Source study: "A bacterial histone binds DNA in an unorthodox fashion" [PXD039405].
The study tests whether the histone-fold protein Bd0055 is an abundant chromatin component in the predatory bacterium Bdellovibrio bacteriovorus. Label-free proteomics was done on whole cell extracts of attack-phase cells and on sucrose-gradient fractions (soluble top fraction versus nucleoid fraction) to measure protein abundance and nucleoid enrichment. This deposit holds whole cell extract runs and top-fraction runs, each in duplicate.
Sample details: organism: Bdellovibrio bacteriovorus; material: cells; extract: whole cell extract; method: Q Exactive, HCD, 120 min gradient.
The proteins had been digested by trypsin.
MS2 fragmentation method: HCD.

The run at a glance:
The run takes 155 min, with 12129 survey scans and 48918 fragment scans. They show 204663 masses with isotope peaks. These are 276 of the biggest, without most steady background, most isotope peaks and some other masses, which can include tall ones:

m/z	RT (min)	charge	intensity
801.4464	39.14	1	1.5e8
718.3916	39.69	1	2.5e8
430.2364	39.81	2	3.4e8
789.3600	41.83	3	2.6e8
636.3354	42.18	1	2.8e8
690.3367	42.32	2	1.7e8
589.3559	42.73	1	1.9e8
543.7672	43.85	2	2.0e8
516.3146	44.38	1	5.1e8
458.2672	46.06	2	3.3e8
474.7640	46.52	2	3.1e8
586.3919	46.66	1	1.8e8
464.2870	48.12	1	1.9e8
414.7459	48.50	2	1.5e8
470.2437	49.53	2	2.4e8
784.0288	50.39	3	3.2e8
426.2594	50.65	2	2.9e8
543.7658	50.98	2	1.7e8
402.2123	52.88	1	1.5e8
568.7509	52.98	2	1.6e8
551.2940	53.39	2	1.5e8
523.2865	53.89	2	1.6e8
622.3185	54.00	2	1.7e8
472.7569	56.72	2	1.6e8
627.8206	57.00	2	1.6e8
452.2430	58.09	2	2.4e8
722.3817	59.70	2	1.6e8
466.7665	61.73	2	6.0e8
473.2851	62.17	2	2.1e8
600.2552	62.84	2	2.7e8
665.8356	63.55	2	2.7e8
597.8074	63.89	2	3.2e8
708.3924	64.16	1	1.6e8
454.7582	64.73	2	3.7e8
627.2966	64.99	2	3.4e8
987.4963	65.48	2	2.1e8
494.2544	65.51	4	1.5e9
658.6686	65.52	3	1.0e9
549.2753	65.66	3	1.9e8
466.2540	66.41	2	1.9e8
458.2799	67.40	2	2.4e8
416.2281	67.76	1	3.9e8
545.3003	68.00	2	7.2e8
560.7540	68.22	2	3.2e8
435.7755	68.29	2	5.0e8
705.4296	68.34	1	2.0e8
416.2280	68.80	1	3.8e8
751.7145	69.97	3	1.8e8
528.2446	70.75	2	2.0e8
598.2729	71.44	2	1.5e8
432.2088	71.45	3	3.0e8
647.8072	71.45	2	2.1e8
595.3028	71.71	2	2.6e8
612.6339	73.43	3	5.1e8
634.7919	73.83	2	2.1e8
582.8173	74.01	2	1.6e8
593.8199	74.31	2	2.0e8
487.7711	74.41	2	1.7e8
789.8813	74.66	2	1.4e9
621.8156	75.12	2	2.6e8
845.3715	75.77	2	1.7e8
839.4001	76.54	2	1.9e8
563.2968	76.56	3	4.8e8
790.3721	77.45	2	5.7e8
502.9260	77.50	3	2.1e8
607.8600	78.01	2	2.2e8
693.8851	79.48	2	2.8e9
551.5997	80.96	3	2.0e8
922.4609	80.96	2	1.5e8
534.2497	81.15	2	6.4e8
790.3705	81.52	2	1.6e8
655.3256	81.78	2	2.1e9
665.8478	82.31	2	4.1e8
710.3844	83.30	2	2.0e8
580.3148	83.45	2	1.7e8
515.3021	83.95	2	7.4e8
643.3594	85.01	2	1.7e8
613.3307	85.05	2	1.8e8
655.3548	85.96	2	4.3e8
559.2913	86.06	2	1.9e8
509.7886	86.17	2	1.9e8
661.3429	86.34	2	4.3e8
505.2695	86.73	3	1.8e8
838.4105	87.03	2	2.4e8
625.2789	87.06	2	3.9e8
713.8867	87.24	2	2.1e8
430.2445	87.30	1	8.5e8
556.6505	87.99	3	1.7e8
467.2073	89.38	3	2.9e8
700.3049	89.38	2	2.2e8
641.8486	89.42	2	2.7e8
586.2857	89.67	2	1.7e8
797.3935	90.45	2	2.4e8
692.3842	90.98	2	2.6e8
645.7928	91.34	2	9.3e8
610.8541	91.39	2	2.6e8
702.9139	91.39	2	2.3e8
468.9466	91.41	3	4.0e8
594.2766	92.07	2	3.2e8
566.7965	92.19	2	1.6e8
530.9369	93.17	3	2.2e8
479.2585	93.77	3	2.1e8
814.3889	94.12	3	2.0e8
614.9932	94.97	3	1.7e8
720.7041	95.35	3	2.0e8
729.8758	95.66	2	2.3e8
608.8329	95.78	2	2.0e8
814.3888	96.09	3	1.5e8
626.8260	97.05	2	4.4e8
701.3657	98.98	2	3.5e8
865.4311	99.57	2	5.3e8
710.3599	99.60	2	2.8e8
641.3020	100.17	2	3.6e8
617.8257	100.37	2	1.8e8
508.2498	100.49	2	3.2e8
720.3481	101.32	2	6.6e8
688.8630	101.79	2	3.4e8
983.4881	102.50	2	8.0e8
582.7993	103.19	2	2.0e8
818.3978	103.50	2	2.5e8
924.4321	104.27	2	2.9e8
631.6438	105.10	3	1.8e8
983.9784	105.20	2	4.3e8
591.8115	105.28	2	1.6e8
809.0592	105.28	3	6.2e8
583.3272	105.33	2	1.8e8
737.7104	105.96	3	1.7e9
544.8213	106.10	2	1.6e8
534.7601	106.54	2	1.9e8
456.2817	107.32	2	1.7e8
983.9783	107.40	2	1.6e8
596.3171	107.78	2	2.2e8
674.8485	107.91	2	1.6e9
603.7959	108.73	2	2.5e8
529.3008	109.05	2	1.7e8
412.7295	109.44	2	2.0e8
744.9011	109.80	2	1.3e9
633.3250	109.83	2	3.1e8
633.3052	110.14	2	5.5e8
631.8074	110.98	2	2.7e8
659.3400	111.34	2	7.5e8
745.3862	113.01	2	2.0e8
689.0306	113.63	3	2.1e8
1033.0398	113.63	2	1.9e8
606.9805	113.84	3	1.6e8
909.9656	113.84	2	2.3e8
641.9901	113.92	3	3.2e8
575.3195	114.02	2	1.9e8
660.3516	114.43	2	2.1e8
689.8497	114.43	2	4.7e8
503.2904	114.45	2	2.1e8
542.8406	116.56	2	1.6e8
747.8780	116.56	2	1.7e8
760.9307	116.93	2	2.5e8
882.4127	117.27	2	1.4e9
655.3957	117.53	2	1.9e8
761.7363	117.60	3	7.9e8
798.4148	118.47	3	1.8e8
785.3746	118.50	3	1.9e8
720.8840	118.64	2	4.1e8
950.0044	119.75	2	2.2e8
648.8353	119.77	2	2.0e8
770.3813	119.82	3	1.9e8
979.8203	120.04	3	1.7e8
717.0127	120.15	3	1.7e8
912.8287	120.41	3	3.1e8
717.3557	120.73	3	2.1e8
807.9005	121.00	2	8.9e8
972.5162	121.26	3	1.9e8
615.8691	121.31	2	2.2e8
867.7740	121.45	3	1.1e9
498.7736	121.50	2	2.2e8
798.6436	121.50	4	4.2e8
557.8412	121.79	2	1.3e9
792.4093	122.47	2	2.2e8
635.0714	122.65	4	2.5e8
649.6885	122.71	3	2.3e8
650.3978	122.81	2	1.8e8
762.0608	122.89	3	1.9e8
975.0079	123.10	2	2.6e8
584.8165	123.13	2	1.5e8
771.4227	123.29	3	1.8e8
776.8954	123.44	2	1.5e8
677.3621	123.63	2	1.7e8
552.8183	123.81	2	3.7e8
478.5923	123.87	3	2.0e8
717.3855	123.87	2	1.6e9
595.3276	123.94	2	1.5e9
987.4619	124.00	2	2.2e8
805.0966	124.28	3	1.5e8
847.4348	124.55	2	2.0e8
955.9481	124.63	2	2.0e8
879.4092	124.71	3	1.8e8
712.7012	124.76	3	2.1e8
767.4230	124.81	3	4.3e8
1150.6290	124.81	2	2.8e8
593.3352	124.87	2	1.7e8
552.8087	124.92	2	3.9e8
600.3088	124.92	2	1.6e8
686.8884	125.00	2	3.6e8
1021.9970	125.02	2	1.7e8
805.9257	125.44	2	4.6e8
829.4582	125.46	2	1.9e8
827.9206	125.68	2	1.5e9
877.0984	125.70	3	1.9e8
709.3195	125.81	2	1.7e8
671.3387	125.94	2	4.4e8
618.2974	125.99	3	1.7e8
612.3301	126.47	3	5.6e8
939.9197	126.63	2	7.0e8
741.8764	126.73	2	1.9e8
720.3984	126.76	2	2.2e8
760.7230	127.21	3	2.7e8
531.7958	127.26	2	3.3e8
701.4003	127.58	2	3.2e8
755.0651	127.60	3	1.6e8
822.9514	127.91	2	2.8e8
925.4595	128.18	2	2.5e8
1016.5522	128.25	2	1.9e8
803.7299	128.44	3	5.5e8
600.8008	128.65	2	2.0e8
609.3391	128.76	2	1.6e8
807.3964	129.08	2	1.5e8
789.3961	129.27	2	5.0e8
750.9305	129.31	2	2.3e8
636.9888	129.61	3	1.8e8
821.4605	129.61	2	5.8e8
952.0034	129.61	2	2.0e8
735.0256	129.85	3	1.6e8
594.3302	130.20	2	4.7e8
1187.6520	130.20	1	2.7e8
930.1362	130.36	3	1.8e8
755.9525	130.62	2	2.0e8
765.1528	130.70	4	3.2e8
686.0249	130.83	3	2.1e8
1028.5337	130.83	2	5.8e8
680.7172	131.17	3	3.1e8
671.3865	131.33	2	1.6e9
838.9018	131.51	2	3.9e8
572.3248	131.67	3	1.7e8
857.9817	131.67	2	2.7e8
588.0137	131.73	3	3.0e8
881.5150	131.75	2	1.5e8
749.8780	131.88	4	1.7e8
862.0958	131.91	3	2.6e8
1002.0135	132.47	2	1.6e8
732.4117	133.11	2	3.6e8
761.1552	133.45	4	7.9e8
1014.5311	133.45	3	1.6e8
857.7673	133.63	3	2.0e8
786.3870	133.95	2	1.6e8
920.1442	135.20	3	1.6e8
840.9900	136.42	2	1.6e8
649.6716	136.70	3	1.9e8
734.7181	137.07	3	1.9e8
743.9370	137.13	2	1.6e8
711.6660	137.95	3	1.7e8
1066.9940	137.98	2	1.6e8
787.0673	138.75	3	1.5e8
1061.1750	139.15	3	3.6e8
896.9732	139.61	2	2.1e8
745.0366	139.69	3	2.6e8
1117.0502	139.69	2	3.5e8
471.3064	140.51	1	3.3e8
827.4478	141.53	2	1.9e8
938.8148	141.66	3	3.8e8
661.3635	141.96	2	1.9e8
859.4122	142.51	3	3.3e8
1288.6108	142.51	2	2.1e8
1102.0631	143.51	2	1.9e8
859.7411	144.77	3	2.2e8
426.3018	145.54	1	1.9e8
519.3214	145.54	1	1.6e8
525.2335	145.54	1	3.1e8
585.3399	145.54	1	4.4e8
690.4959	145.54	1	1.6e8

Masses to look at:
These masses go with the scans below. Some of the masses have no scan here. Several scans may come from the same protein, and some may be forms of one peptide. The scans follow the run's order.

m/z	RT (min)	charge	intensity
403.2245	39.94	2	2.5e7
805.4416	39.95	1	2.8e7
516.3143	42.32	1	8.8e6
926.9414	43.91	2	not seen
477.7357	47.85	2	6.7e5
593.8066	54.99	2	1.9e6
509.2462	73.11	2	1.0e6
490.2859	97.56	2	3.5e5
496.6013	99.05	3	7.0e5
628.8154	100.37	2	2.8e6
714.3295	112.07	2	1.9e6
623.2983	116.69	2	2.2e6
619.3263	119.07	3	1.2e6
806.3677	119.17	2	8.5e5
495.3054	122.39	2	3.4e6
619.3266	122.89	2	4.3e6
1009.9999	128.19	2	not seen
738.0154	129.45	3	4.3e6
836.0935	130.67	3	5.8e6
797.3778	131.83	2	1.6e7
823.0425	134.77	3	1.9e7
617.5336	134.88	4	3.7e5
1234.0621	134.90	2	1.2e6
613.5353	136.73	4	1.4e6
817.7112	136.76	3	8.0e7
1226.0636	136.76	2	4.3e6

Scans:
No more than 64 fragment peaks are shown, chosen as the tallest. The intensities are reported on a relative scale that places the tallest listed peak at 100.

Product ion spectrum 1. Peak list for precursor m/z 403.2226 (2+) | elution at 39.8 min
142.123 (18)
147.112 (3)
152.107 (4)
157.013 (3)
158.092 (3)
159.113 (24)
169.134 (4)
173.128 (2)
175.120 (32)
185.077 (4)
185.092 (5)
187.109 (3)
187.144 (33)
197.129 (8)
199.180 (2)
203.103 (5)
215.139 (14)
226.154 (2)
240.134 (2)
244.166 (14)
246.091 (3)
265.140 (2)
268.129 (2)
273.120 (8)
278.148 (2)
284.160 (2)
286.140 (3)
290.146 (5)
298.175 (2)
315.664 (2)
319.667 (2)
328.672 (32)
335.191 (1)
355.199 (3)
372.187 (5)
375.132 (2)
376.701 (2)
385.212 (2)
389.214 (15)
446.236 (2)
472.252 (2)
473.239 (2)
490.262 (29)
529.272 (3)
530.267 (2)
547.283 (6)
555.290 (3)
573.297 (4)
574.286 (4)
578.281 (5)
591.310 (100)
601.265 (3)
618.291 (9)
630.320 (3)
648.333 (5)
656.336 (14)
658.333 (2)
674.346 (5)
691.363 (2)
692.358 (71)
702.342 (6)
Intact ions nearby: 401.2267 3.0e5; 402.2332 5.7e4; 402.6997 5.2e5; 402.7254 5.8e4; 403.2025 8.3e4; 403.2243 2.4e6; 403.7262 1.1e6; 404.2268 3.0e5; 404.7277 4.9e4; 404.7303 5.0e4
ID: ITTTVDR
Match confidence: very high
Source protein: Large ribosomal subunit protein bL17 (rplQ, Q6MJ37)
Marked peaks: 591.310 is y5 | 692.358 is y6 | 187.144 is a2 | 175.120 is y1 | 490.262 is y4 | 389.214 is y3 | 215.139 is b2 | 273.120 is y2-NH3 | 197.129 is b2-H2O | 290.146 is y2 | 674.346 is y6-H2O | 185.092 is internal TT-H2O | 372.187 is y3-NH3 | 203.103 is internal TT | 573.297 is y5-H2O | 574.286 is y5-NH3 | 158.092 is y1-NH3 | 298.175 is b3-H2O | 472.252 is y4-H2O | 473.239 is y4-NH3

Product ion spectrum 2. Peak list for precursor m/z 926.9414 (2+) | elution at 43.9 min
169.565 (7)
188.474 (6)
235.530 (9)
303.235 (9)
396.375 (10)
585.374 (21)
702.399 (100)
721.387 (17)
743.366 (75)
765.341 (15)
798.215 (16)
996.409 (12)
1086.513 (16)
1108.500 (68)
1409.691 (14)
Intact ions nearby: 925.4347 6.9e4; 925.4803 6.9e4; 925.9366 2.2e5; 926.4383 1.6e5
ID: no reliable match

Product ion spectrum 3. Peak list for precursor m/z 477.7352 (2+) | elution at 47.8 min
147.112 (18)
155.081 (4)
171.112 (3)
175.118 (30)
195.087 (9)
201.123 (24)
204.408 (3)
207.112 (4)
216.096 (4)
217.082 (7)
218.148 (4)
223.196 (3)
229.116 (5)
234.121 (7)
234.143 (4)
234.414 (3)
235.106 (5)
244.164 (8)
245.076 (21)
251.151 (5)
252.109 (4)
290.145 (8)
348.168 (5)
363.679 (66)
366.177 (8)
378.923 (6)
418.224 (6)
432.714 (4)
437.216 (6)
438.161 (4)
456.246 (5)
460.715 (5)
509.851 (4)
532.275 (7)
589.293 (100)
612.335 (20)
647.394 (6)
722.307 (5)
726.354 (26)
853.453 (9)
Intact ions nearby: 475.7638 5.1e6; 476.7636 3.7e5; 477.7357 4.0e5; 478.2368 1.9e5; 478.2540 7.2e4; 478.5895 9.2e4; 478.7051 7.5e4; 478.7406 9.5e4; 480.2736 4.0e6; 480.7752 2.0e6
ID: DIHGLEDR
Match confidence: very high
Source protein: Chromosomal replication initiator protein DnaA (dnaA, Q6MRS1)
Marked peaks: 589.293 is y5 | 363.679 is y6^2 | 175.118 is y1 | 726.354 is y6 | 201.123 is a2 | 245.076 is internal ED | 195.087 is internal HG | 290.145 is y2 | 366.177 is b3 | 217.082 is internal ED-CO | 532.275 is y4 | 437.216 is internal HGLE | 229.116 is b2 | 251.151 is internal IH | 348.168 is b3-H2O | 171.112 is internal GL

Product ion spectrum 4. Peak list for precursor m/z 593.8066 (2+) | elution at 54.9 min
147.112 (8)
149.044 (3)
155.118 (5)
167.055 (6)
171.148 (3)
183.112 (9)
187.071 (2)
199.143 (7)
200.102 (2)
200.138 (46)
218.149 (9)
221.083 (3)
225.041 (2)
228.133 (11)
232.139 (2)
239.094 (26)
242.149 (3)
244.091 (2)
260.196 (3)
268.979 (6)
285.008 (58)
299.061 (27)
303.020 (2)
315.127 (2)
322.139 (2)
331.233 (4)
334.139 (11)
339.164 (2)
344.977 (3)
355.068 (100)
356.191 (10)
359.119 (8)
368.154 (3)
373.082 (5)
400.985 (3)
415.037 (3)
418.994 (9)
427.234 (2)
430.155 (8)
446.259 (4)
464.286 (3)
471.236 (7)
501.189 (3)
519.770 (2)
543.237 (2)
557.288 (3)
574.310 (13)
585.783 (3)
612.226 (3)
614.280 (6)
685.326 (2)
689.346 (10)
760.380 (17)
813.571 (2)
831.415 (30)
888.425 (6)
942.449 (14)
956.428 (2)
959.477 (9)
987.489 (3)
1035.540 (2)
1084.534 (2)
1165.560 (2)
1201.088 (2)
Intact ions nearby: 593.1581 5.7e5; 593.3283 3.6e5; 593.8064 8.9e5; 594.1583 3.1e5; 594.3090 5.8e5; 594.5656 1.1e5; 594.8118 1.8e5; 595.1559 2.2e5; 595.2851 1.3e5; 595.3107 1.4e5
ID: NLQAADQDIAK
Match confidence: very high
Source protein: Chromosomal replication initiator protein DnaA (dnaA, Q6MRS1)
Marked peaks: 200.138 is a2 | 831.415 is y8 | 760.380 is y7 | 942.449 is y9-NH3 | 574.310 is y5 | 228.133 is b2 | 356.191 is b3 | 689.346 is y6 | 218.149 is y2 | 959.477 is y9 | 359.119 is internal DQD | 147.112 is y1 | 430.155 is internal ADQD | 471.236 is y9-H2O^2 | 331.233 is y3 | 446.259 is y4 | 557.288 is y5-NH3 | 315.127 is internal ADQ | 339.164 is b3-NH3

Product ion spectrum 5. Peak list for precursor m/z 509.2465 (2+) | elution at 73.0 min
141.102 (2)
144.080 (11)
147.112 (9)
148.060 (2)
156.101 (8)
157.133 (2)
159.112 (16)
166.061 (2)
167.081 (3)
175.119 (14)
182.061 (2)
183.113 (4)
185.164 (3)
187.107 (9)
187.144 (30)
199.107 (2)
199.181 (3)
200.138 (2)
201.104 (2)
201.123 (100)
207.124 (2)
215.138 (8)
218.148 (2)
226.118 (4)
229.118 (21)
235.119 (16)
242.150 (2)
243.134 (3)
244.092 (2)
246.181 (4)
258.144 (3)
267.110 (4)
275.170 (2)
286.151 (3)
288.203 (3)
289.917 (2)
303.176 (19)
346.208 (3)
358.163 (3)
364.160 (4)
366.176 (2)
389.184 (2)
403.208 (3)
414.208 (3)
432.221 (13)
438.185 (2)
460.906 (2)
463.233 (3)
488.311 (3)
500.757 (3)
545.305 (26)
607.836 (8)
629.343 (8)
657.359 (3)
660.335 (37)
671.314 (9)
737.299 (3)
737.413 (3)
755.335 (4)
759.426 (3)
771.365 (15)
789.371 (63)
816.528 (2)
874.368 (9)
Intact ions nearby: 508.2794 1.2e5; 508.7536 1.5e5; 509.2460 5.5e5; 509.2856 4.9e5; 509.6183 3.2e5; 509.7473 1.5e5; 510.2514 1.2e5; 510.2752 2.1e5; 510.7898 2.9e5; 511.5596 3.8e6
ID: DIEDLEQR
Match confidence: very high
Source protein: Chromosomal replication initiator protein DnaA (dnaA, Q6MRS1)
Marked peaks: 201.123 is a2 | 789.371 is y6 | 660.335 is y5 | 545.305 is y4 | 229.118 is b2 | 303.176 is y2 | 771.365 is y6-H2O | 175.119 is y1 | 432.221 is y3 | 215.138 is internal IE-CO | 243.134 is internal IE | 414.208 is y3-H2O | 358.163 is b3 | 286.151 is y2-NH3

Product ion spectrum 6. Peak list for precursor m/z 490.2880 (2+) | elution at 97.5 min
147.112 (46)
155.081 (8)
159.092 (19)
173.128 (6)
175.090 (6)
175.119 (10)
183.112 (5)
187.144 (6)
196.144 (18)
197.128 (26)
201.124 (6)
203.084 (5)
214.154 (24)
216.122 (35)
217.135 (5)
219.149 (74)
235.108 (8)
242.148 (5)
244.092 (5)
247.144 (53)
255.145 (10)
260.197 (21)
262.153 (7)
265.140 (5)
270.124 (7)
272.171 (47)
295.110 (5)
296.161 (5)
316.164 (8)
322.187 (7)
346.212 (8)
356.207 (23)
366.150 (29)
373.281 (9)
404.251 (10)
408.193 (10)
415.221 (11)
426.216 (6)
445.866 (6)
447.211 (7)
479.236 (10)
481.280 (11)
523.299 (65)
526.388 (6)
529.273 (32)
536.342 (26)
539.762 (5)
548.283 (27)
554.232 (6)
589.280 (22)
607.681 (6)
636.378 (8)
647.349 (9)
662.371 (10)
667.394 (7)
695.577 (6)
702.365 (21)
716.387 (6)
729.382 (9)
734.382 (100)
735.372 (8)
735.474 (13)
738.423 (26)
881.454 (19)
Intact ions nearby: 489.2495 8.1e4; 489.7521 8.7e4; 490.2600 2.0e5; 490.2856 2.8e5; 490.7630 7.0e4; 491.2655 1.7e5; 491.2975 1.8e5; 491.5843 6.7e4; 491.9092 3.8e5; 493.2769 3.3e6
ID: QIAMYLIK
Match confidence: high
Source protein: Chromosomal replication initiator protein DnaA (dnaA, Q6MRS1)
Marked peaks: 147.112 is y1 | 366.150 is internal AMY | 536.342 is y4 | 738.423 is y6 | 214.154 is a2 | 589.280 is b5-H2O | 702.365 is b6-H2O | 260.197 is y2 | 481.280 is precursor-H2O^2 | 479.236 is internal IAMY | 408.193 is internal MYL | 373.281 is y3 | 667.394 is y5 | 426.216 is b4-H2O | 296.161 is b3-NH3 | 242.148 is b2
Likely interfering peptide: VFSVFEPR/2 at m/z 490.76, with 175.119 is y1 | 247.144 is b2 | 272.171 is y2 | 548.283 is y4 | 647.349 is y5 | 734.382 is y6 | 881.454 is y7

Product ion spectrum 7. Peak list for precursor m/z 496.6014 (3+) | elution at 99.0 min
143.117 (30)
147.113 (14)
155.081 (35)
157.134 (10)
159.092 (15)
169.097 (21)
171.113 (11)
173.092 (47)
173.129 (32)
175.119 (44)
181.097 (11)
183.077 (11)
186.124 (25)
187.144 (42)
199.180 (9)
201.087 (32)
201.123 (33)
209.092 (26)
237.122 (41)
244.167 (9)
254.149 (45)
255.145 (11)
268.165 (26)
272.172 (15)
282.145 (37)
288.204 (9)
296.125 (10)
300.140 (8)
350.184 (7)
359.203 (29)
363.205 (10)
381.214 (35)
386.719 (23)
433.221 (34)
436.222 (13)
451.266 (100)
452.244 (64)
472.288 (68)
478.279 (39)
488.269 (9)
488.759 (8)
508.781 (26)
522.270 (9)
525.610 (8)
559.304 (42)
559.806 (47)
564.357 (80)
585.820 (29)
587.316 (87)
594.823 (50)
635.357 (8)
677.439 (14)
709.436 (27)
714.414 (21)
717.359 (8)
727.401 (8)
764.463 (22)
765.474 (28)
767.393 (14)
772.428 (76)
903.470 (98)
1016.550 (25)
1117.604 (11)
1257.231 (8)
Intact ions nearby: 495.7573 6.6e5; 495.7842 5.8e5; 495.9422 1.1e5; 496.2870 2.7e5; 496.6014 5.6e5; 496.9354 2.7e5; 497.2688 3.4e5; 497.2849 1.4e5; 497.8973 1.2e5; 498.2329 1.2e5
ID: EAVATIMK(+57.02)DLSPR
Match confidence: high
Source protein: Large ribosomal subunit protein bL17 (rplQ, Q6MJ37)
Marked peaks: 903.470 is y7 | 587.316 is y5 | 772.428 is y6 | 472.288 is y4 | 452.244 is y7^2 | 594.823 is y10^2 | 559.806 is y9^2 iso1 | 173.092 is a2 | 175.119 is y1 | 559.304 is y9^2 | 282.145 is b3-H2O | 201.123 is internal LS | 201.087 is b2 | 173.129 is internal LS-CO | 143.117 is internal AV-CO | 359.203 is y3 | 585.820 is y10-H2O^2 | 508.781 is y8^2 | 1016.550 is y8 | 386.719 is y6^2 | 272.172 is y2 | 1117.604 is y9 | 183.077 is b2-H2O | 255.145 is y2-NH3 | 171.113 is internal AV | 635.357 is y11-H2O^2

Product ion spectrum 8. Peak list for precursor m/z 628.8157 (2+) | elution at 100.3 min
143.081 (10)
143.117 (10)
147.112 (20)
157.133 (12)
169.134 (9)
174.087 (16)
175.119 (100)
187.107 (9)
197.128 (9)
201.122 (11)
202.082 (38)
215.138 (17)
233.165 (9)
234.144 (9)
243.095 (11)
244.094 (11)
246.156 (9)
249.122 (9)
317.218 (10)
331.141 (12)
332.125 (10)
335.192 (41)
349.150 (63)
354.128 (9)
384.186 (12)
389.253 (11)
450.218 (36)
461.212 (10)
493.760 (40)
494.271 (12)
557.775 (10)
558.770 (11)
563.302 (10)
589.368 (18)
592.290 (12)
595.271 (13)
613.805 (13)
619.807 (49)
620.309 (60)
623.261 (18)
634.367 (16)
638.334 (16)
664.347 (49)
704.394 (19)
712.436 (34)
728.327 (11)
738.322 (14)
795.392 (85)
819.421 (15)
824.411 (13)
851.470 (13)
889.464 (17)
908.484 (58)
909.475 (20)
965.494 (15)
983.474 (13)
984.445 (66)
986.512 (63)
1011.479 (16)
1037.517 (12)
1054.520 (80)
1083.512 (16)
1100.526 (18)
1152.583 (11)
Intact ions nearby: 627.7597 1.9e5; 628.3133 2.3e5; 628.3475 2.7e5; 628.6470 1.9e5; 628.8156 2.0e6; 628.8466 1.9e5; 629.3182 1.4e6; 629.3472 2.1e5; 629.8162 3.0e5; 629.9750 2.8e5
ID: NSFIMTIDTSK
Match confidence: very high
Source protein: Putative membrane associated lipoprotein (Bd1360, Q6MNA0)
Marked peaks: 795.392 is y7 | 349.150 is b3 | 620.309 is precursor-H2O^2 iso1 | 908.484 is y8 | 664.347 is y6 | 619.807 is precursor-H2O^2 | 335.192 is y3 | 202.082 is b2 | 450.218 is y4 | 147.112 is y1 | 174.087 is a2 | 331.141 is b3-H2O | 563.302 is y5 | 332.125 is b3-NH3 | 234.144 is y2

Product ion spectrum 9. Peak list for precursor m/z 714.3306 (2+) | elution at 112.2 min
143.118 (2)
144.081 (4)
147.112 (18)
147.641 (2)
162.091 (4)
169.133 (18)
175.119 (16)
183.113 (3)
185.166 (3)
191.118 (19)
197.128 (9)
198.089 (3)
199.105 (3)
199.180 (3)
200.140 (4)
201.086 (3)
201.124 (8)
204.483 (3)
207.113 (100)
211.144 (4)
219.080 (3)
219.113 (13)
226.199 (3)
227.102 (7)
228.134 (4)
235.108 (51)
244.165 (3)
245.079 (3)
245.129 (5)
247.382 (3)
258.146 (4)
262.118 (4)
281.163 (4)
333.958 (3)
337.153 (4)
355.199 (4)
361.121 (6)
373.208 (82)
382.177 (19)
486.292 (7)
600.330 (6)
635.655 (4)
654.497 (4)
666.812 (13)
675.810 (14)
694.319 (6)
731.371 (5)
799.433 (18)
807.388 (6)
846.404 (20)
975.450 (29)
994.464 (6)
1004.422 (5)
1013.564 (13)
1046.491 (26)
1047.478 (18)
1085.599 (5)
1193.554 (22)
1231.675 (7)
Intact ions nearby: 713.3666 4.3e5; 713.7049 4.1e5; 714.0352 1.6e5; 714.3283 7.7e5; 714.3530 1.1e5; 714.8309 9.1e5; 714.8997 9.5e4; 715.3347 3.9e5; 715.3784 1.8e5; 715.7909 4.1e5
ID: SFFAEDMNLPEK
Match confidence: very high
Source protein: Putative phosphoglycerol transferase (Bd1676, Q6MMF7)
Marked peaks: 207.113 is a2 | 373.208 is y3 | 235.108 is b2 | 975.450 is y8 | 1046.491 is y9 | 1193.554 is y10 | 846.404 is y7 | 191.118 is internal FA-CO | 382.177 is b3 | 147.112 is y1 | 219.113 is internal FA | 486.292 is y4 | 227.102 is internal PE | 600.330 is y5 | 731.371 is y6 | 355.199 is y3-H2O | 258.146 is y2-H2O | 228.134 is internal NL | 211.144 is internal LP | 200.140 is internal NL-CO | 201.086 is internal AE

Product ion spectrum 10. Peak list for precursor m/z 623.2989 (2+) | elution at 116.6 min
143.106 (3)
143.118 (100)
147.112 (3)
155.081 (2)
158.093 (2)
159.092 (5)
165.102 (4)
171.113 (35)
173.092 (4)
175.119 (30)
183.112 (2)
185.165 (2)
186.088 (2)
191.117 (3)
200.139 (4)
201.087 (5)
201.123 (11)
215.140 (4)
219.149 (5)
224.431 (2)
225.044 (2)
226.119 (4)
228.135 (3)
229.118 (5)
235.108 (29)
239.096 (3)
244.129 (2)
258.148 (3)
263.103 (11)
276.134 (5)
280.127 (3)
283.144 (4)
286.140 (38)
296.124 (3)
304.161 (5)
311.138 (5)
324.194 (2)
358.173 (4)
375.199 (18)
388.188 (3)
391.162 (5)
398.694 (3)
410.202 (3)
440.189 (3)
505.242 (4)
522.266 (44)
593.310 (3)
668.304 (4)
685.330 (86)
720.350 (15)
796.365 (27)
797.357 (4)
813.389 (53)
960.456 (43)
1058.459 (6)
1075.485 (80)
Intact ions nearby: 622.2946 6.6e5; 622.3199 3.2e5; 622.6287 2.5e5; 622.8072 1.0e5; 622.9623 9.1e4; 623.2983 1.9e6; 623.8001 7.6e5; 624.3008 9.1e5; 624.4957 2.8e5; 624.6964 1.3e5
ID: GIDFQYFAER
Match confidence: very high
Source protein: Putative phosphoglycerol transferase (Bd1676, Q6MMF7)
Marked peaks: 143.118 is a2 | 685.330 is y5 | 1075.485 is y8 | 813.389 is y6 | 522.266 is y4 | 960.456 is y7 | 286.140 is b3 | 171.113 is b2 | 175.119 is y1 | 235.108 is internal DF-CO | 796.365 is y6-NH3 | 375.199 is y3 | 263.103 is internal DF | 201.123 is internal ID-CO | 1058.459 is y8-NH3 | 229.118 is internal ID | 304.161 is y2 | 391.162 is internal DFQ | 276.134 is internal FQ | 311.138 is internal YF | 201.087 is internal AE | 505.242 is y4-NH3 | 358.173 is y3-NH3 | 173.092 is internal AE-CO | 283.144 is internal YF-CO | 668.304 is y5-NH3 | 258.148 is a3 | 158.093 is y1-NH3

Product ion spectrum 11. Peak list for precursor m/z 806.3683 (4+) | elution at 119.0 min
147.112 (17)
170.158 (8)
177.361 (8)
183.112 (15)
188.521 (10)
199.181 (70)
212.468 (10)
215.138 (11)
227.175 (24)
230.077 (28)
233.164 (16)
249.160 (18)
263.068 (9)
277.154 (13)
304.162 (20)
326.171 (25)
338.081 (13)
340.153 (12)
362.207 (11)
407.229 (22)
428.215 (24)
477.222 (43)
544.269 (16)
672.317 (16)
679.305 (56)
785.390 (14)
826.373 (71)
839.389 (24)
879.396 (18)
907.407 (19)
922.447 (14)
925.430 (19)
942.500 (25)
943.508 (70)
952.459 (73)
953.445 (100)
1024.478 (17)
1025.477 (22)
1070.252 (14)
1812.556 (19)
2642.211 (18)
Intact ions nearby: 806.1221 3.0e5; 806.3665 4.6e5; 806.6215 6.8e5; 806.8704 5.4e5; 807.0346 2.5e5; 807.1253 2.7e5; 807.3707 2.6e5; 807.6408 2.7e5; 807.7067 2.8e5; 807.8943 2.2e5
ID: unassigned

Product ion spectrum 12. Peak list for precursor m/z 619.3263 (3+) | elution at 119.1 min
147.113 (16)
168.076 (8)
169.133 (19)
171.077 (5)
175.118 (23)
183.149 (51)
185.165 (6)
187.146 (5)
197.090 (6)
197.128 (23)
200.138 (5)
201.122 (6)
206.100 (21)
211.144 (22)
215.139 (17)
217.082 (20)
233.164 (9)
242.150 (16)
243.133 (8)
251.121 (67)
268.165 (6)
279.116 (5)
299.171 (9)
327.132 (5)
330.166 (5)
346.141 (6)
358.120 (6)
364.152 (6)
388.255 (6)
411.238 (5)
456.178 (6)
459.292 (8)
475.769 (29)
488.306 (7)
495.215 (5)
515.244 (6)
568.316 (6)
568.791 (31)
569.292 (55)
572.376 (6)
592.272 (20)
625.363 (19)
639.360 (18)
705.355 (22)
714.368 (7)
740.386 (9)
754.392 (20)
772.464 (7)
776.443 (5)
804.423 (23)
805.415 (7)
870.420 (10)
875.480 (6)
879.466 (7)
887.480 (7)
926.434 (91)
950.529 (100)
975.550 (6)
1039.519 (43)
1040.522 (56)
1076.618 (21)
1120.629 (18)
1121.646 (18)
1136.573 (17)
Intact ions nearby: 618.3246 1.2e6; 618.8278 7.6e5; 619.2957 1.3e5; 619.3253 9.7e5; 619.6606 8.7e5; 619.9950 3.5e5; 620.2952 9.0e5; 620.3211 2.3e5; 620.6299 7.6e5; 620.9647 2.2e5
ID: MFSELQGLPIDHELVK
Match confidence: high
Source protein: Chromosomal replication initiator protein DnaA (dnaA, Q6MRS1)
Marked peaks: 950.529 is y8 | 251.121 is a2 | 475.769 is y8^2 | 705.355 is internal PIDHEL | 592.272 is internal PIDHE | 625.363 is y5 | 1120.629 is y10 | 147.113 is y1 | 299.171 is internal LQG | 740.386 is y6 | 488.306 is y4 | 364.152 is internal FSE | 346.141 is internal FSE-H2O | 268.165 is internal GLP | 279.116 is b2 | 330.166 is internal SEL | 495.215 is internal IDHE
Likely interfering peptide: ESQESFYTDAELALQK/3 at m/z 620.30, with 217.082 is b2 | 388.255 is y3 | 459.292 is y4 | 572.376 is y5 | 887.480 is y8

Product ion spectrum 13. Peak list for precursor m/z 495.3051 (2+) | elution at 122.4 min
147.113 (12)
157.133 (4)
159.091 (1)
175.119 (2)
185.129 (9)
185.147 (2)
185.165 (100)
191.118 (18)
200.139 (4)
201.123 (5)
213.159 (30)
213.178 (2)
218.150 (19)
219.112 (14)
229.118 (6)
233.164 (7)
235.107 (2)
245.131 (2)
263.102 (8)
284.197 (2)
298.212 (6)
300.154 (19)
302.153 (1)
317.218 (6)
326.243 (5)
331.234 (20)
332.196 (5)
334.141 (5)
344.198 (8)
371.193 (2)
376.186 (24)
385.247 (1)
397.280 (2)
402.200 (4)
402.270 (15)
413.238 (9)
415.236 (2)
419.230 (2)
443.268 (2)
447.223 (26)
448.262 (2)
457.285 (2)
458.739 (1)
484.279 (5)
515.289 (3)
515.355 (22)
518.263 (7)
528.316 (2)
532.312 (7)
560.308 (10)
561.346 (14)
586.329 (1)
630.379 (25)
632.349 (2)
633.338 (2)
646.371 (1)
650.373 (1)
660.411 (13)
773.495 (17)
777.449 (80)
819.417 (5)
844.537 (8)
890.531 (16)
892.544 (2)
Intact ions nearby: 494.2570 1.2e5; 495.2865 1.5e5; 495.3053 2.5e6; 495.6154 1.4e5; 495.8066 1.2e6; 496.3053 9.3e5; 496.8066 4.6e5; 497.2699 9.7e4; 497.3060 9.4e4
ID: VLFDLALAK
Match confidence: very high
Source protein: Putative phosphoglycerol transferase (Bd1676, Q6MMF7)
Marked peaks: 185.165 is a2 | 777.449 is y7 | 213.159 is b2 | 447.223 is internal FDLA | 630.379 is y6 | 376.186 is internal LFD | 515.355 is y5 | 331.234 is y3 | 218.150 is y2 | 300.154 is internal DLA | 890.531 is y8 | 402.270 is y4 | 147.113 is y1 | 413.238 is internal DLAL | 185.129 is internal LA | 263.102 is internal FD | 298.212 is internal LAL | 229.118 is internal DL | 201.123 is y2-NH3 | 200.139 is y2-H2O | 157.133 is internal LA-CO | 235.107 is internal FD-CO | 385.247 is y4-NH3

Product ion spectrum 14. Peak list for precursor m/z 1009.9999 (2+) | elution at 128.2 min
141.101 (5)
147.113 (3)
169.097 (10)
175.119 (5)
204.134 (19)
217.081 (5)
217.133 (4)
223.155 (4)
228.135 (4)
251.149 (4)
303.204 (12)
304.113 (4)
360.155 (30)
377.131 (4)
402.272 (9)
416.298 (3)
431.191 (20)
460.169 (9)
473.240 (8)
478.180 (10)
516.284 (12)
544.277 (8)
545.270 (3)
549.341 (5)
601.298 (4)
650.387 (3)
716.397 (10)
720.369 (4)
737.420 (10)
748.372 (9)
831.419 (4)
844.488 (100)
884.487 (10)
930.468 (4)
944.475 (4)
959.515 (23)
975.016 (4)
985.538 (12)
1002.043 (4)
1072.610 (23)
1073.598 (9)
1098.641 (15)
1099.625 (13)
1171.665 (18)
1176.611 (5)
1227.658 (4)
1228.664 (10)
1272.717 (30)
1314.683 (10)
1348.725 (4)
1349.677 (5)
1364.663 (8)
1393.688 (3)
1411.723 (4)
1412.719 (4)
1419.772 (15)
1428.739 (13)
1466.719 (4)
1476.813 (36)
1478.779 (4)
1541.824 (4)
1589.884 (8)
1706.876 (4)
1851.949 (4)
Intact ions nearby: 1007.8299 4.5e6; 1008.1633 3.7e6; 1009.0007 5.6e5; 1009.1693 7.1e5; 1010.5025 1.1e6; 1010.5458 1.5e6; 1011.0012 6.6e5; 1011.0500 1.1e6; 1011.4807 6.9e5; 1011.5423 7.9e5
ID: SSSDTLNSELTFSTFVVGK
Match confidence: very high
Source protein: Chromosomal replication initiator protein DnaA (dnaA, Q6MRS1)
Marked peaks: 204.134 is y2 | 1428.739 is y13 | 303.204 is y3 | 985.538 is y9 | 737.420 is y7 | 884.487 is y8 | 1314.683 is y12 | 478.180 is b5 | 402.272 is y4 | 460.169 is b5-H2O | 549.341 is y5 | 1227.658 is y11 | 1412.719 is y13-NH3 iso1 | 377.131 is b4 | 304.113 is internal SDT | 1411.723 is y13-NH3 | 1541.824 is y14 | 650.387 is y6 | 147.113 is y1
Likely interfering peptide: APFDLGFTVIDPTTELRK/2 at m/z 1010.55, with 169.097 is b2 | 416.298 is y3 | 431.191 is b4 | 544.277 is b5 | 601.298 is b6 | 748.372 is b7 | 844.488 is y7 | 959.515 is y8 | 1171.665 is y10 | 1272.717 is y11 | 1476.813 is y13 | 1589.884 is y14

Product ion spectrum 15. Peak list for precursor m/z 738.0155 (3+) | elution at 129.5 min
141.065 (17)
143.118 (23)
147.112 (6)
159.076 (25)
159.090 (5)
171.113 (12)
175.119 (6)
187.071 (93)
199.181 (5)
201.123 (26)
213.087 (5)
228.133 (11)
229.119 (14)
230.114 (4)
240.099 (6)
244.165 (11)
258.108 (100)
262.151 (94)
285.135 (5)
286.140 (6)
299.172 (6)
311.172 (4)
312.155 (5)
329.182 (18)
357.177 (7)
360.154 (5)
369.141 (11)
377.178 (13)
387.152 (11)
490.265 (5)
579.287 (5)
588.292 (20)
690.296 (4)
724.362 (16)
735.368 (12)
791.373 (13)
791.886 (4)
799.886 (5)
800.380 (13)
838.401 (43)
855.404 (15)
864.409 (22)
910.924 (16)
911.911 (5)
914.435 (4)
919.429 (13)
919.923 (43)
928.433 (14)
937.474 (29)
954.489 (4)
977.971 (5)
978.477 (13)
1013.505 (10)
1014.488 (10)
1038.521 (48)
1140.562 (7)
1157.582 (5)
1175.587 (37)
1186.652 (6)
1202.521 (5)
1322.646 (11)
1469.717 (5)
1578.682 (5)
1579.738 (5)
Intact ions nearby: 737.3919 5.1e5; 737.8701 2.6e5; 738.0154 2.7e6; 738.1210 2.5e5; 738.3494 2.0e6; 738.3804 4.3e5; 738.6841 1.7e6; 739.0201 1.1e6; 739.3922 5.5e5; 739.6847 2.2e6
ID: GEAVQEEFFHTVNSFIDSR
Match confidence: very high
Source protein: Chromosomal replication initiator protein DnaA (dnaA, Q6MRS1)
Marked peaks: 258.108 is b3 | 262.151 is y2 | 187.071 is b2 | 1038.521 is y9 | 919.923 is y15-NH3^2 | 838.401 is y7 | 1175.587 is y10 | 937.474 is y8 | 201.123 is internal TV | 159.076 is a2 | 143.118 is internal AV-CO | 864.409 is y14^2 | 588.292 is y10^2 | 329.182 is a4 | 724.362 is y6 | 855.404 is y14-H2O^2 | 229.119 is internal ID | 928.433 is y15^2 | 377.178 is y3 | 791.373 is y13-NH3^2 | 919.429 is y15-H2O^2 | 735.368 is y12^2 | 171.113 is internal AV | 369.141 is internal QEE-H2O | 387.152 is internal QEE | 228.133 is internal VQ | 1322.646 is y11 | 357.177 is b4 | 240.099 is b3-H2O | 299.172 is internal AVQ | 175.119 is y1 | 490.265 is y4 | 285.135 is internal FH | 977.971 is y16^2 | 360.154 is y3-NH3 | 579.287 is y10-H2O^2 | 799.886 is y13^2 | 1469.717 is y12 | 230.114 is a3

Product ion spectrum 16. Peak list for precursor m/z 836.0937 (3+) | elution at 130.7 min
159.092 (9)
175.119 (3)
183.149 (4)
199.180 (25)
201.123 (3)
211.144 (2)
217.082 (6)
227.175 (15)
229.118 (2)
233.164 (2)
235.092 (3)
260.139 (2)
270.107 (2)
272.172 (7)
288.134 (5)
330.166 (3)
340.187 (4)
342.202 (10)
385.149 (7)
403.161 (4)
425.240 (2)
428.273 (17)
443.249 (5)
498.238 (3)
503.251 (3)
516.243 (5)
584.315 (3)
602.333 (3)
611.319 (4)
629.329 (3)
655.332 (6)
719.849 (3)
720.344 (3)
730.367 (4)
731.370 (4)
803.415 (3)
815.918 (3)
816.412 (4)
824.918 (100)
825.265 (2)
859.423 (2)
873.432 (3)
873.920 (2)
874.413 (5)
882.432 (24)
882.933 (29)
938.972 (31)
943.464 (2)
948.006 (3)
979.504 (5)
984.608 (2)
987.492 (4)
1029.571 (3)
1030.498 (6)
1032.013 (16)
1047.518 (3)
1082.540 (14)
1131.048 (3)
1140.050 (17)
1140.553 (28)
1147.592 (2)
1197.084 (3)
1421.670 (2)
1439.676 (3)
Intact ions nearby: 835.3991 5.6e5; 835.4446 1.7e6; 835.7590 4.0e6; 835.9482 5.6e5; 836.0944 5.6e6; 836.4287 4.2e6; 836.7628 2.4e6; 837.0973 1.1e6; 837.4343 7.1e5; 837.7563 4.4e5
ID: LLDTWLDPIEYVSTTGSADRPR isolated at M+1
Match confidence: very high
Source protein: Chromosomal replication initiator protein DnaA (dnaA, Q6MRS1)
Marked peaks: 824.918 is y15^2 | 938.972 is y17^2 | 882.933 is y16^2 iso1 | 1140.553 is y20^2 iso1 | 199.180 is a2 | 882.432 is y16^2 | 428.273 is y3 | 1140.050 is y20^2 | 1032.013 is y18^2 | 227.175 is b2 | 1082.540 is y19^2 | 342.202 is b3 | 159.092 is imm. W | 385.149 is internal DTW-H2O | 272.172 is y2 | 217.082 is internal DT | 655.332 is y12^2 | 1030.498 is y10-NH3 | 516.243 is internal LDTW | 443.249 is b4 | 288.134 is internal TW | 816.412 is y15-NH3^2 | 403.161 is internal DTW | 340.187 is internal PIE | 183.149 is internal PI-CO | 611.319 is b5-H2O | 873.432 is y16-H2O^2 | 175.119 is y1 | 720.344 is y13^2 iso1 | 1047.518 is y10 | 815.918 is y15-H2O^2 | 719.849 is y13^2 | 330.166 is internal LDT | 201.123 is internal LD-CO | 503.251 is internal PIEY | 1131.048 is y20-H2O^2 | 629.329 is b5 | 229.118 is internal LD | 211.144 is internal PI | 873.920 is y16-NH3^2 | 943.464 is y9-NH3 | 260.139 is internal TW-CO | 425.240 is b4-H2O | 1421.670 is y13-NH3

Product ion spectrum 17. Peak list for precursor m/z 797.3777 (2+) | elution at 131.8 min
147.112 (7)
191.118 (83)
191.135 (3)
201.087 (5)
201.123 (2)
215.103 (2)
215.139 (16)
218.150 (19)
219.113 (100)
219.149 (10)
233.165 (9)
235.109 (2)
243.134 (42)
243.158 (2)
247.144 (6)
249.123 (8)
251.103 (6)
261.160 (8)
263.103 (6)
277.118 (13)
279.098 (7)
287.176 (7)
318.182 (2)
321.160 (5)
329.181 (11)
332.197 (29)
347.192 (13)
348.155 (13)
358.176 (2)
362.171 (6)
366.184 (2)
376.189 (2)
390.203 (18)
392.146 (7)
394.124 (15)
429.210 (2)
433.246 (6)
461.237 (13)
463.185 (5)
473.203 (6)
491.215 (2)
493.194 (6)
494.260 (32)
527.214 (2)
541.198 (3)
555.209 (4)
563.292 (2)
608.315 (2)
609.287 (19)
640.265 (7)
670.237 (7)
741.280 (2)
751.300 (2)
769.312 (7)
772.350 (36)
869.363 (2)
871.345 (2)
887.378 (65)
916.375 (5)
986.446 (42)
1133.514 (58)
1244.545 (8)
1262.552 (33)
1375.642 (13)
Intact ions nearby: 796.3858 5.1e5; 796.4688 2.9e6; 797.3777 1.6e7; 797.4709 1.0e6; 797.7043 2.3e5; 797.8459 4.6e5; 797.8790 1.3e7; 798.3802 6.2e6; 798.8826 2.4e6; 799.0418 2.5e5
ID: AFLEFVDYDFEAK
Match confidence: very high
Source protein: Large ribosomal subunit protein bL17 (rplQ, Q6MJ37)
Marked peaks: 219.113 is b2 | 191.118 is a2 | 887.378 is y7 | 1133.514 is y9 | 986.446 is y8 | 243.134 is internal LE | 772.350 is y6 | 1262.552 is y10 | 494.260 is y4 | 332.197 is b3 | 609.287 is y5 | 218.150 is y2 | 390.203 is internal FLE | 215.139 is internal LE-CO | 394.124 is internal DYD | 277.118 is internal EF | 347.192 is y3 | 1375.642 is y11 | 461.237 is b4 | 348.155 is internal FEA | 329.181 is y3-H2O | 219.149 is internal FV-CO | 233.165 is internal FL-CO | 261.160 is internal FL | 249.123 is internal EF-CO | 1244.545 is y10-H2O | 147.112 is y1 | 392.146 is internal DFE | 279.098 is internal DY | 362.171 is internal FVD | 433.246 is a4 | 247.144 is internal FV | 493.194 is internal VDYD | 263.103 is internal DF | 251.103 is internal DY-CO | 463.185 is internal DFEA | 201.087 is internal EA | 555.209 is internal YDFE | 358.176 is internal EFV-H2O | 215.103 is internal VD | 491.215 is internal EFVD | 201.123 is y2-NH3 | 235.109 is internal DF-CO | 376.189 is internal EFV | 869.363 is y7-H2O

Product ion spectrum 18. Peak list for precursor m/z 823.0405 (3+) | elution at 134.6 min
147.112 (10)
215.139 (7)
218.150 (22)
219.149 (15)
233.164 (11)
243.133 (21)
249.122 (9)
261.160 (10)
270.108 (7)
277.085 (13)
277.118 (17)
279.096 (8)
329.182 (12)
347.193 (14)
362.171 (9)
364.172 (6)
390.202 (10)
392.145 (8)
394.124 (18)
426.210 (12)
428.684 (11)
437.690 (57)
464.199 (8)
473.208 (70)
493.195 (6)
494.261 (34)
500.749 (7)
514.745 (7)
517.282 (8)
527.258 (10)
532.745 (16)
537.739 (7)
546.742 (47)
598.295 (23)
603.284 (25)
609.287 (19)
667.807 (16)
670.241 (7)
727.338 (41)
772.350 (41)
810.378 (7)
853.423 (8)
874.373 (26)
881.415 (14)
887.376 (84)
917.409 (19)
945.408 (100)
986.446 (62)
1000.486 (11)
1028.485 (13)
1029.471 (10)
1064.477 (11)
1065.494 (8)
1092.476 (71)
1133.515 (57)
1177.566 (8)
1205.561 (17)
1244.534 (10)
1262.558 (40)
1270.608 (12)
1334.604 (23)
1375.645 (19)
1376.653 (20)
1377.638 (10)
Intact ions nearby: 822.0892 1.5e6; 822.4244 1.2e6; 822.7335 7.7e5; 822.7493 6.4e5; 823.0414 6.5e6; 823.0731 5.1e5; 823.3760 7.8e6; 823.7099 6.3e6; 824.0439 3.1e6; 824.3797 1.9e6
Relative to scan 17, this peptide measures about 873.36 Da heavier. Recurring here: scan 17's y4, y5, y6, y7, y8, y9, y10 and y11. Shifted by that mass: that scan's b2 to 1092.476 (b10 here), b3 to 1205.561 (b11 here), b4 to 1334.604 (b12 here).
ID: RPGDTAEM(+15.99)AFLEFVDYDFEAK
Match confidence: very high
Source protein: Large ribosomal subunit protein bL17 (rplQ, Q6MJ37)
Marked peaks: 945.408 is b9 | 887.376 is y7 | 1092.476 is b10 | 473.208 is b9^2 | 986.446 is y8 | 1133.515 is y9 | 437.690 is b8^2 | 546.742 is b10^2 | 727.338 is b7 | 772.350 is y6 | 1262.558 is y10 | 494.261 is y4 | 874.373 is b8 | 603.284 is b11^2 | 598.295 is b6 | 1334.604 is b12 | 218.150 is y2 | 243.133 is internal LE | 1376.653 is y11 iso1 | 1375.645 is y11 | 609.287 is y5 | 917.409 is a9 | 394.124 is internal DYD | 277.118 is internal EF | 1205.561 is b11 | 667.807 is b12^2 | 347.193 is y3 | 881.415 is b9-CH4SO | 1028.485 is b10-CH4SO | 277.085 is internal EM(+15.99) | 329.182 is y3-H2O | 1270.608 is b12-CH4SO | 426.210 is b4 | 1064.477 is a10 | 428.684 is b8-H2O^2 | 233.164 is internal FL-CO | 261.160 is internal FL | 147.112 is y1 | 390.202 is internal FLE | 527.258 is b5 | 249.122 is internal EF-CO | 362.171 is internal FVD | 464.199 is b9-H2O^2 | 392.145 is internal DFE | 279.096 is internal DY | 1177.566 is a11 | 215.139 is internal LE-CO | 537.739 is b10-H2O^2 | 810.378 is b8-CH4SO | 270.108 is internal PGD | 364.172 is b7^2 | 493.195 is internal VDYD

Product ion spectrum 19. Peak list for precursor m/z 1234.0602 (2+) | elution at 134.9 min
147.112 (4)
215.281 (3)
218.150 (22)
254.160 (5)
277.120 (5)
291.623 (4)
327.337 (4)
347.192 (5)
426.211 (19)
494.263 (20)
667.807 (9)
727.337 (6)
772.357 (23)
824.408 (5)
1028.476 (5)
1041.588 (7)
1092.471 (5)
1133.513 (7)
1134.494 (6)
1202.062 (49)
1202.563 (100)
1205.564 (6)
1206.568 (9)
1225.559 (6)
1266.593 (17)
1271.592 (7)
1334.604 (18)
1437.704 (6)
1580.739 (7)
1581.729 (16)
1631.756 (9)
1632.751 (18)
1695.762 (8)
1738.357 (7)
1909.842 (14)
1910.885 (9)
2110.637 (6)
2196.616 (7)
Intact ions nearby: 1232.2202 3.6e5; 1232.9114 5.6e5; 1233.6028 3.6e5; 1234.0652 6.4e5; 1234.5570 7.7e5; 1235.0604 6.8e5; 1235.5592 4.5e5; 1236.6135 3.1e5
The same neutral mass as scan 18, in a different charge state and at about the same time. Shared peaks include that scan's b12, b12^2, y1, y2, y3, y4, y6 and y9.
ID: RPGDTAEM(+15.99)AFLEFVDYDFEAK
Match confidence: very high
Source protein: Large ribosomal subunit protein bL17 (rplQ, Q6MJ37)
Marked peaks: 1202.563 is precursor-CH4SO^2 iso1 | 1202.062 is precursor-CH4SO^2 | 772.357 is y6 | 218.150 is y2 | 494.263 is y4 | 426.211 is b4 | 1334.604 is b12 | 667.807 is b12^2 | 1695.762 is b15 | 1580.739 is b14 | 1133.513 is y9 | 1225.559 is precursor-NH3^2 | 1205.564 is b11 | 727.337 is b7 | 1092.471 is b10 | 1028.476 is b10-CH4SO | 254.160 is b2 | 347.192 is y3 | 147.112 is y1

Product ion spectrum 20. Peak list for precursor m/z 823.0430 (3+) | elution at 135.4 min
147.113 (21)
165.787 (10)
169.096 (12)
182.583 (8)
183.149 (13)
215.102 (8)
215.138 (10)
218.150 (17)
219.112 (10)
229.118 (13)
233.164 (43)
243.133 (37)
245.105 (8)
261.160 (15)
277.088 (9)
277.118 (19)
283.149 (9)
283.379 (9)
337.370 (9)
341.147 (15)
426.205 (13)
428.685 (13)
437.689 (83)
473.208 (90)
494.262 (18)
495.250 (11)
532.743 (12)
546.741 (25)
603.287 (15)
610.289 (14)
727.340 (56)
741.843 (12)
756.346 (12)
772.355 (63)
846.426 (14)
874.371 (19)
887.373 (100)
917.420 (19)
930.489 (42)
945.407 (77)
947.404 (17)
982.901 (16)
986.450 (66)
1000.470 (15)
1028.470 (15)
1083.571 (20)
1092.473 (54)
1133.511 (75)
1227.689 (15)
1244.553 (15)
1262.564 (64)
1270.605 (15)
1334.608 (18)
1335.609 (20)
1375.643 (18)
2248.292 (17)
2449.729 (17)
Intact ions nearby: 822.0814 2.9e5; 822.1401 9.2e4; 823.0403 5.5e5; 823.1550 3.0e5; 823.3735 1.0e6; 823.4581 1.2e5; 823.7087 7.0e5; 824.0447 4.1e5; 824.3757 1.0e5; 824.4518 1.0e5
Same neutral mass as scan 19, in a different charge state. The peaks in common include scan 19's b7, b10, b12, y1, y2, y4, y6 and y9.
ID: RPGDTAEM(+15.99)AFLEFVDYDFEAK
Match confidence: very high
Source protein: Large ribosomal subunit protein bL17 (rplQ, Q6MJ37)
Marked peaks: 887.373 is y7 | 473.208 is b9^2 | 437.689 is b8^2 | 945.407 is b9 | 1133.511 is y9 | 986.450 is y8 | 1262.564 is y10 | 772.355 is y6 | 727.340 is b7 | 1092.473 is b10 | 233.164 is internal FL-CO | 243.133 is internal LE | 546.741 is b10^2 | 147.113 is y1 | 1335.609 is b12 iso1 | 874.371 is b8 | 917.420 is a9 | 277.118 is internal EF | 1334.608 is b12 | 1375.643 is y11 | 494.262 is y4 | 218.150 is y2 | 261.160 is internal FL | 603.287 is b11^2 | 1244.553 is y10-H2O | 1270.605 is b12-CH4SO | 426.205 is b4 | 428.685 is b8-H2O^2 | 219.112 is internal AF | 215.138 is internal LE-CO | 277.088 is internal EM(+15.99) | 215.102 is internal VD

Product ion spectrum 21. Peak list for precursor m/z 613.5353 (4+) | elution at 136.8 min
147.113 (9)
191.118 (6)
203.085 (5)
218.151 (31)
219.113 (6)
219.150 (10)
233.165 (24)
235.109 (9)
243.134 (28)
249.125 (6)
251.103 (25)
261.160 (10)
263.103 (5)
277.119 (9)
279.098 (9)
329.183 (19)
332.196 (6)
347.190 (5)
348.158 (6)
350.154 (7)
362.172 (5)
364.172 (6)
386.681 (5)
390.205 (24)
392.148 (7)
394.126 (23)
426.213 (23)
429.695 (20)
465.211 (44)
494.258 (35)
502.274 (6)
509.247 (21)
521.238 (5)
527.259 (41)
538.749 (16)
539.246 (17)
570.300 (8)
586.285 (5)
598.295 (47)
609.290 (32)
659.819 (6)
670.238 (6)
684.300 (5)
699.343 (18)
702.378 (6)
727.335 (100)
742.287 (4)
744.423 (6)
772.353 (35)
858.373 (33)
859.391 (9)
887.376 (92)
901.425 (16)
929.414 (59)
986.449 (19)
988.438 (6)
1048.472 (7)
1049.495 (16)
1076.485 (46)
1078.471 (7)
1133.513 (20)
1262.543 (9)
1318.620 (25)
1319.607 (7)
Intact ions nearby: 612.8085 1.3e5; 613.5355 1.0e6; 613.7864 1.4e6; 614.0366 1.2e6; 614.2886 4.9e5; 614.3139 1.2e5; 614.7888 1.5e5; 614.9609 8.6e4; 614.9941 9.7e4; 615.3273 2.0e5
Against scan 18, this peptide measures about 15.99 Da lighter. Recurring here: scan 18's y3, y4, y5, y6, y7, y8, y9 and y10. Moved by the same mass, divided by the ion's charge: that scan's b8 to 858.373, b8^2 to 429.695, b9 to 929.414, b9^2 to 465.211, b10 to 1076.485.
ID: RPGDTAEMAFLEFVDYDFEAK
Match confidence: very high
Source protein: Large ribosomal subunit protein bL17 (rplQ, Q6MJ37)
Marked peaks: 727.335 is b7 | 887.376 is y7 | 929.414 is b9 | 598.295 is b6 | 1076.485 is b10 | 465.211 is b9^2 | 527.259 is b5 | 772.353 is y6 | 494.258 is y4 | 858.373 is b8 | 609.290 is y5 | 218.151 is y2 | 243.134 is internal LE | 1318.620 is b12 | 251.103 is internal DY-CO | 390.205 is internal FLE | 233.165 is internal FL-CO | 394.126 is internal DYD | 426.213 is b4 | 509.247 is b5-H2O | 1133.513 is y9 | 429.695 is b8^2 | 986.449 is y8 | 329.183 is y3-H2O | 699.343 is a7 | 539.246 is b10^2 iso1 | 538.749 is b10^2 | 901.425 is a9 | 261.160 is internal FL | 277.119 is internal EF | 235.109 is internal DF-CO | 1262.543 is y10 | 147.113 is y1 | 279.098 is internal DY | 570.300 is a6 | 350.154 is internal MAF | 392.148 is internal DFE | 348.158 is internal FEA | 219.113 is internal AF | 249.125 is internal EF-CO | 332.196 is internal AFL | 659.819 is b12^2 | 191.118 is internal AF-CO | 364.172 is b7^2 | 362.172 is internal FVD | 263.103 is internal DF | 586.285 is b11-H2O^2 | 347.190 is y3 | 203.085 is internal MA | 386.681 is y6^2

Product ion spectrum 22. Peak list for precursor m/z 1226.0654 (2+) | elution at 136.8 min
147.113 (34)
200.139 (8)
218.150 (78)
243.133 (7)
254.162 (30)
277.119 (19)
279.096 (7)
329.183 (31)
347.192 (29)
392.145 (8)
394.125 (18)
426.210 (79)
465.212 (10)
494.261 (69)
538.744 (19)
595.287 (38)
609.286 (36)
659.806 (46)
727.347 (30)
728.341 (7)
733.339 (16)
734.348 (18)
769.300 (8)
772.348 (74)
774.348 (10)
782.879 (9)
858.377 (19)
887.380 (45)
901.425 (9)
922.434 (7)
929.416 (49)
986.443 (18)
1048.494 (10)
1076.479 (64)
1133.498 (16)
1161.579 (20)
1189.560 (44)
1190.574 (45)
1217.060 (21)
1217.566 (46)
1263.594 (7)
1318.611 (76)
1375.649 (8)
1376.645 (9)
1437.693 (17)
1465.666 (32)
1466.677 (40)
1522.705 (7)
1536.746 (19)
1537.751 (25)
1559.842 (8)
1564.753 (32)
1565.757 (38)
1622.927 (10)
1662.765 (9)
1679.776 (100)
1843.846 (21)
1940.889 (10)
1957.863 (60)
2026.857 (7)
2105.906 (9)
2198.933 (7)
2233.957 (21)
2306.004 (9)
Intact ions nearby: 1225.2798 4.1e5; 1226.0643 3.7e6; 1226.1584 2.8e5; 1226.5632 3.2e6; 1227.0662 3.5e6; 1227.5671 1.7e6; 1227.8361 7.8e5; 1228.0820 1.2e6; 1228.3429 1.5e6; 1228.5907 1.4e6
The same neutral mass as scan 21, in a different charge state and at about the same time. Recurring here: scan 21's y2, y3, y4, y5, y6, y7, y8 and y9.
ID: RPGDTAEMAFLEFVDYDFEAK
Match confidence: very high
Source protein: Large ribosomal subunit protein bL17 (rplQ, Q6MJ37)
Marked peaks: 1679.776 is b15 | 426.210 is b4 | 218.150 is y2 | 1318.611 is b12 | 772.348 is y6 | 494.261 is y4 | 1076.479 is b10 | 1957.863 is b17 | 929.416 is b9 | 1217.566 is precursor-NH3^2 | 659.806 is b12^2 | 887.380 is y7 | 1189.560 is b11 | 1466.677 is b13 iso1 | 1565.757 is b14 iso1 | 595.287 is b11^2 | 609.286 is y5 | 147.113 is y1 | 1564.753 is b14 | 1465.666 is b13 | 329.183 is y3-H2O | 727.347 is b7 | 254.162 is b2 | 347.192 is y3 | 1537.751 is a14 iso1 | 2233.957 is b19 | 1217.060 is precursor-H2O^2 | 538.744 is b10^2 | 1536.746 is a14 | 858.377 is b8 | 277.119 is internal EF | 394.125 is internal DYD | 986.443 is y8 | 733.339 is b13^2 | 1133.498 is y9 | 1048.494 is a10 | 782.879 is b14^2 | 1662.765 is b15-NH3 | 1376.645 is y11 iso1 | 901.425 is a9 | 1375.649 is y11 | 200.139 is y2-H2O | 392.145 is internal DFE | 243.133 is internal LE | 279.096 is internal DY | 1522.705 is y12

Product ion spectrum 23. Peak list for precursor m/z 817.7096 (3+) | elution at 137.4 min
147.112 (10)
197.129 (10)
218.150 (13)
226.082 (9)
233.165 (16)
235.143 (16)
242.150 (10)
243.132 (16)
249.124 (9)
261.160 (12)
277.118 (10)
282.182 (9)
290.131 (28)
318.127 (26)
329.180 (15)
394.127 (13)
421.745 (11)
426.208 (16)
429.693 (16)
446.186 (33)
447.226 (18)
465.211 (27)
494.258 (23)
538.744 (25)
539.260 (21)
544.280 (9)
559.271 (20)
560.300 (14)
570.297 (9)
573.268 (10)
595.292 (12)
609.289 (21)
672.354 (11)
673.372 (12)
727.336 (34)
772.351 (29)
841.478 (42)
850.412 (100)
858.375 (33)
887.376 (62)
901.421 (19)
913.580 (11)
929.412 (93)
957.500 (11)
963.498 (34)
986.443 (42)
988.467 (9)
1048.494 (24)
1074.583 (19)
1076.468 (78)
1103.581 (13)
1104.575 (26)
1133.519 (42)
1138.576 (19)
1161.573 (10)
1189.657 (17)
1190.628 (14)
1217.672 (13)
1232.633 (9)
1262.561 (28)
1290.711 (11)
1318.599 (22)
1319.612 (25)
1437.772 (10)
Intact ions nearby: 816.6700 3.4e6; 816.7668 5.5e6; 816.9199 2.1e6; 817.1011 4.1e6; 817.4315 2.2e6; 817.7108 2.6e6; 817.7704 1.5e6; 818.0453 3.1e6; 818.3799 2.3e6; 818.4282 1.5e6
Same neutral mass as scan 21, at another charge. Shared peaks include that scan's y2, y4, y5, y6, y7, y8, y9 and y10.
ID: RPGDTAEMAFLEFVDYDFEAK
Match confidence: very high
Source protein: Large ribosomal subunit protein bL17 (rplQ, Q6MJ37)
Marked peaks: 929.412 is b9 | 1076.468 is b10 | 887.376 is y7 | 986.443 is y8 | 1133.519 is y9 | 727.336 is b7 | 858.375 is b8 | 772.351 is y6 | 1262.561 is y10 | 465.211 is b9^2 | 538.744 is b10^2 | 1319.612 is b12 iso1 | 494.258 is y4 | 1318.599 is b12 | 609.289 is y5 | 901.421 is a9 | 426.208 is b4 | 429.693 is b8^2 | 243.132 is internal LE | 233.165 is internal FL-CO | 329.180 is y3-H2O | 218.150 is y2 | 261.160 is internal FL | 595.292 is b11^2 | 277.118 is internal EF | 147.112 is y1 | 249.124 is internal EF-CO

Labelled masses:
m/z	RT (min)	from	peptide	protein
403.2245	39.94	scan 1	ITTTVDR	rplQ
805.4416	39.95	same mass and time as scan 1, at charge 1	ITTTVDR	rplQ
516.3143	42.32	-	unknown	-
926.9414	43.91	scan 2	unknown	-
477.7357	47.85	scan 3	DIHGLEDR	dnaA
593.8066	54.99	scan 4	NLQAADQDIAK	dnaA
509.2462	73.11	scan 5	DIEDLEQR	dnaA
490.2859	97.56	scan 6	QIAMYLIK	dnaA
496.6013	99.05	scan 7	EAVATIMK(+57.02)DLSPR	rplQ
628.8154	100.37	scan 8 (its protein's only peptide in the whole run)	NSFIMTIDTSK	Putative membrane associated lipoprotein (Q6MNA0) (rests on one peptide)
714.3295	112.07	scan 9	SFFAEDMNLPEK	Putative phosphoglycerol transferase (Q6MMF7)
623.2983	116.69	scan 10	GIDFQYFAER	Putative phosphoglycerol transferase (Q6MMF7)
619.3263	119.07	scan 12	MFSELQGLPIDHELVK	dnaA
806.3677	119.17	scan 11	unknown	-
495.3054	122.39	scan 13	VLFDLALAK	Putative phosphoglycerol transferase (Q6MMF7)
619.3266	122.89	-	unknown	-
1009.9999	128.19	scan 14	SSSDTLNSELTFSTFVVGK	dnaA
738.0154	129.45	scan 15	GEAVQEEFFHTVNSFIDSR	dnaA
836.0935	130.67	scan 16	LLDTWLDPIEYVSTTGSADRPR isolated at M+1	dnaA
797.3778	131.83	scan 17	AFLEFVDYDFEAK	rplQ
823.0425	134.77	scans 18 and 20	RPGDTAEM(+15.99)AFLEFVDYDFEAK	rplQ
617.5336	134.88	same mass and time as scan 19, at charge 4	RPGDTAEM(+15.99)AFLEFVDYDFEAK	rplQ
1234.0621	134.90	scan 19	RPGDTAEM(+15.99)AFLEFVDYDFEAK	rplQ
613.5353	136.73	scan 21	RPGDTAEMAFLEFVDYDFEAK	rplQ
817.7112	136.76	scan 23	RPGDTAEMAFLEFVDYDFEAK	rplQ
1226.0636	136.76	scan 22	RPGDTAEMAFLEFVDYDFEAK	rplQ

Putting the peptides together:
- Scans 1, 7, 17, 18, 19, 20, 21, 22 and 23: 4 peptides of Large ribosomal subunit protein bL17 (rplQ, Q6MJ37). These scans cover residues 35-41, 75-87 and 104-124 of its 181 residues.
- Scans 3, 4, 5, 6, 12, 14, 15 and 16: 8 peptides of Chromosomal replication initiator protein DnaA (dnaA, Q6MRS1). These scans cover residues 24-45, 127-145, 245-263, 276-283, 347-362, 408-415 and 446-464 of its 471 residues.
- Scans 9, 10 and 13: 3 peptides of Putative phosphoglycerol transferase (Bd1676, Q6MMF7). These scans cover residues 278-287, 331-342 and 350-358 of its 556 residues.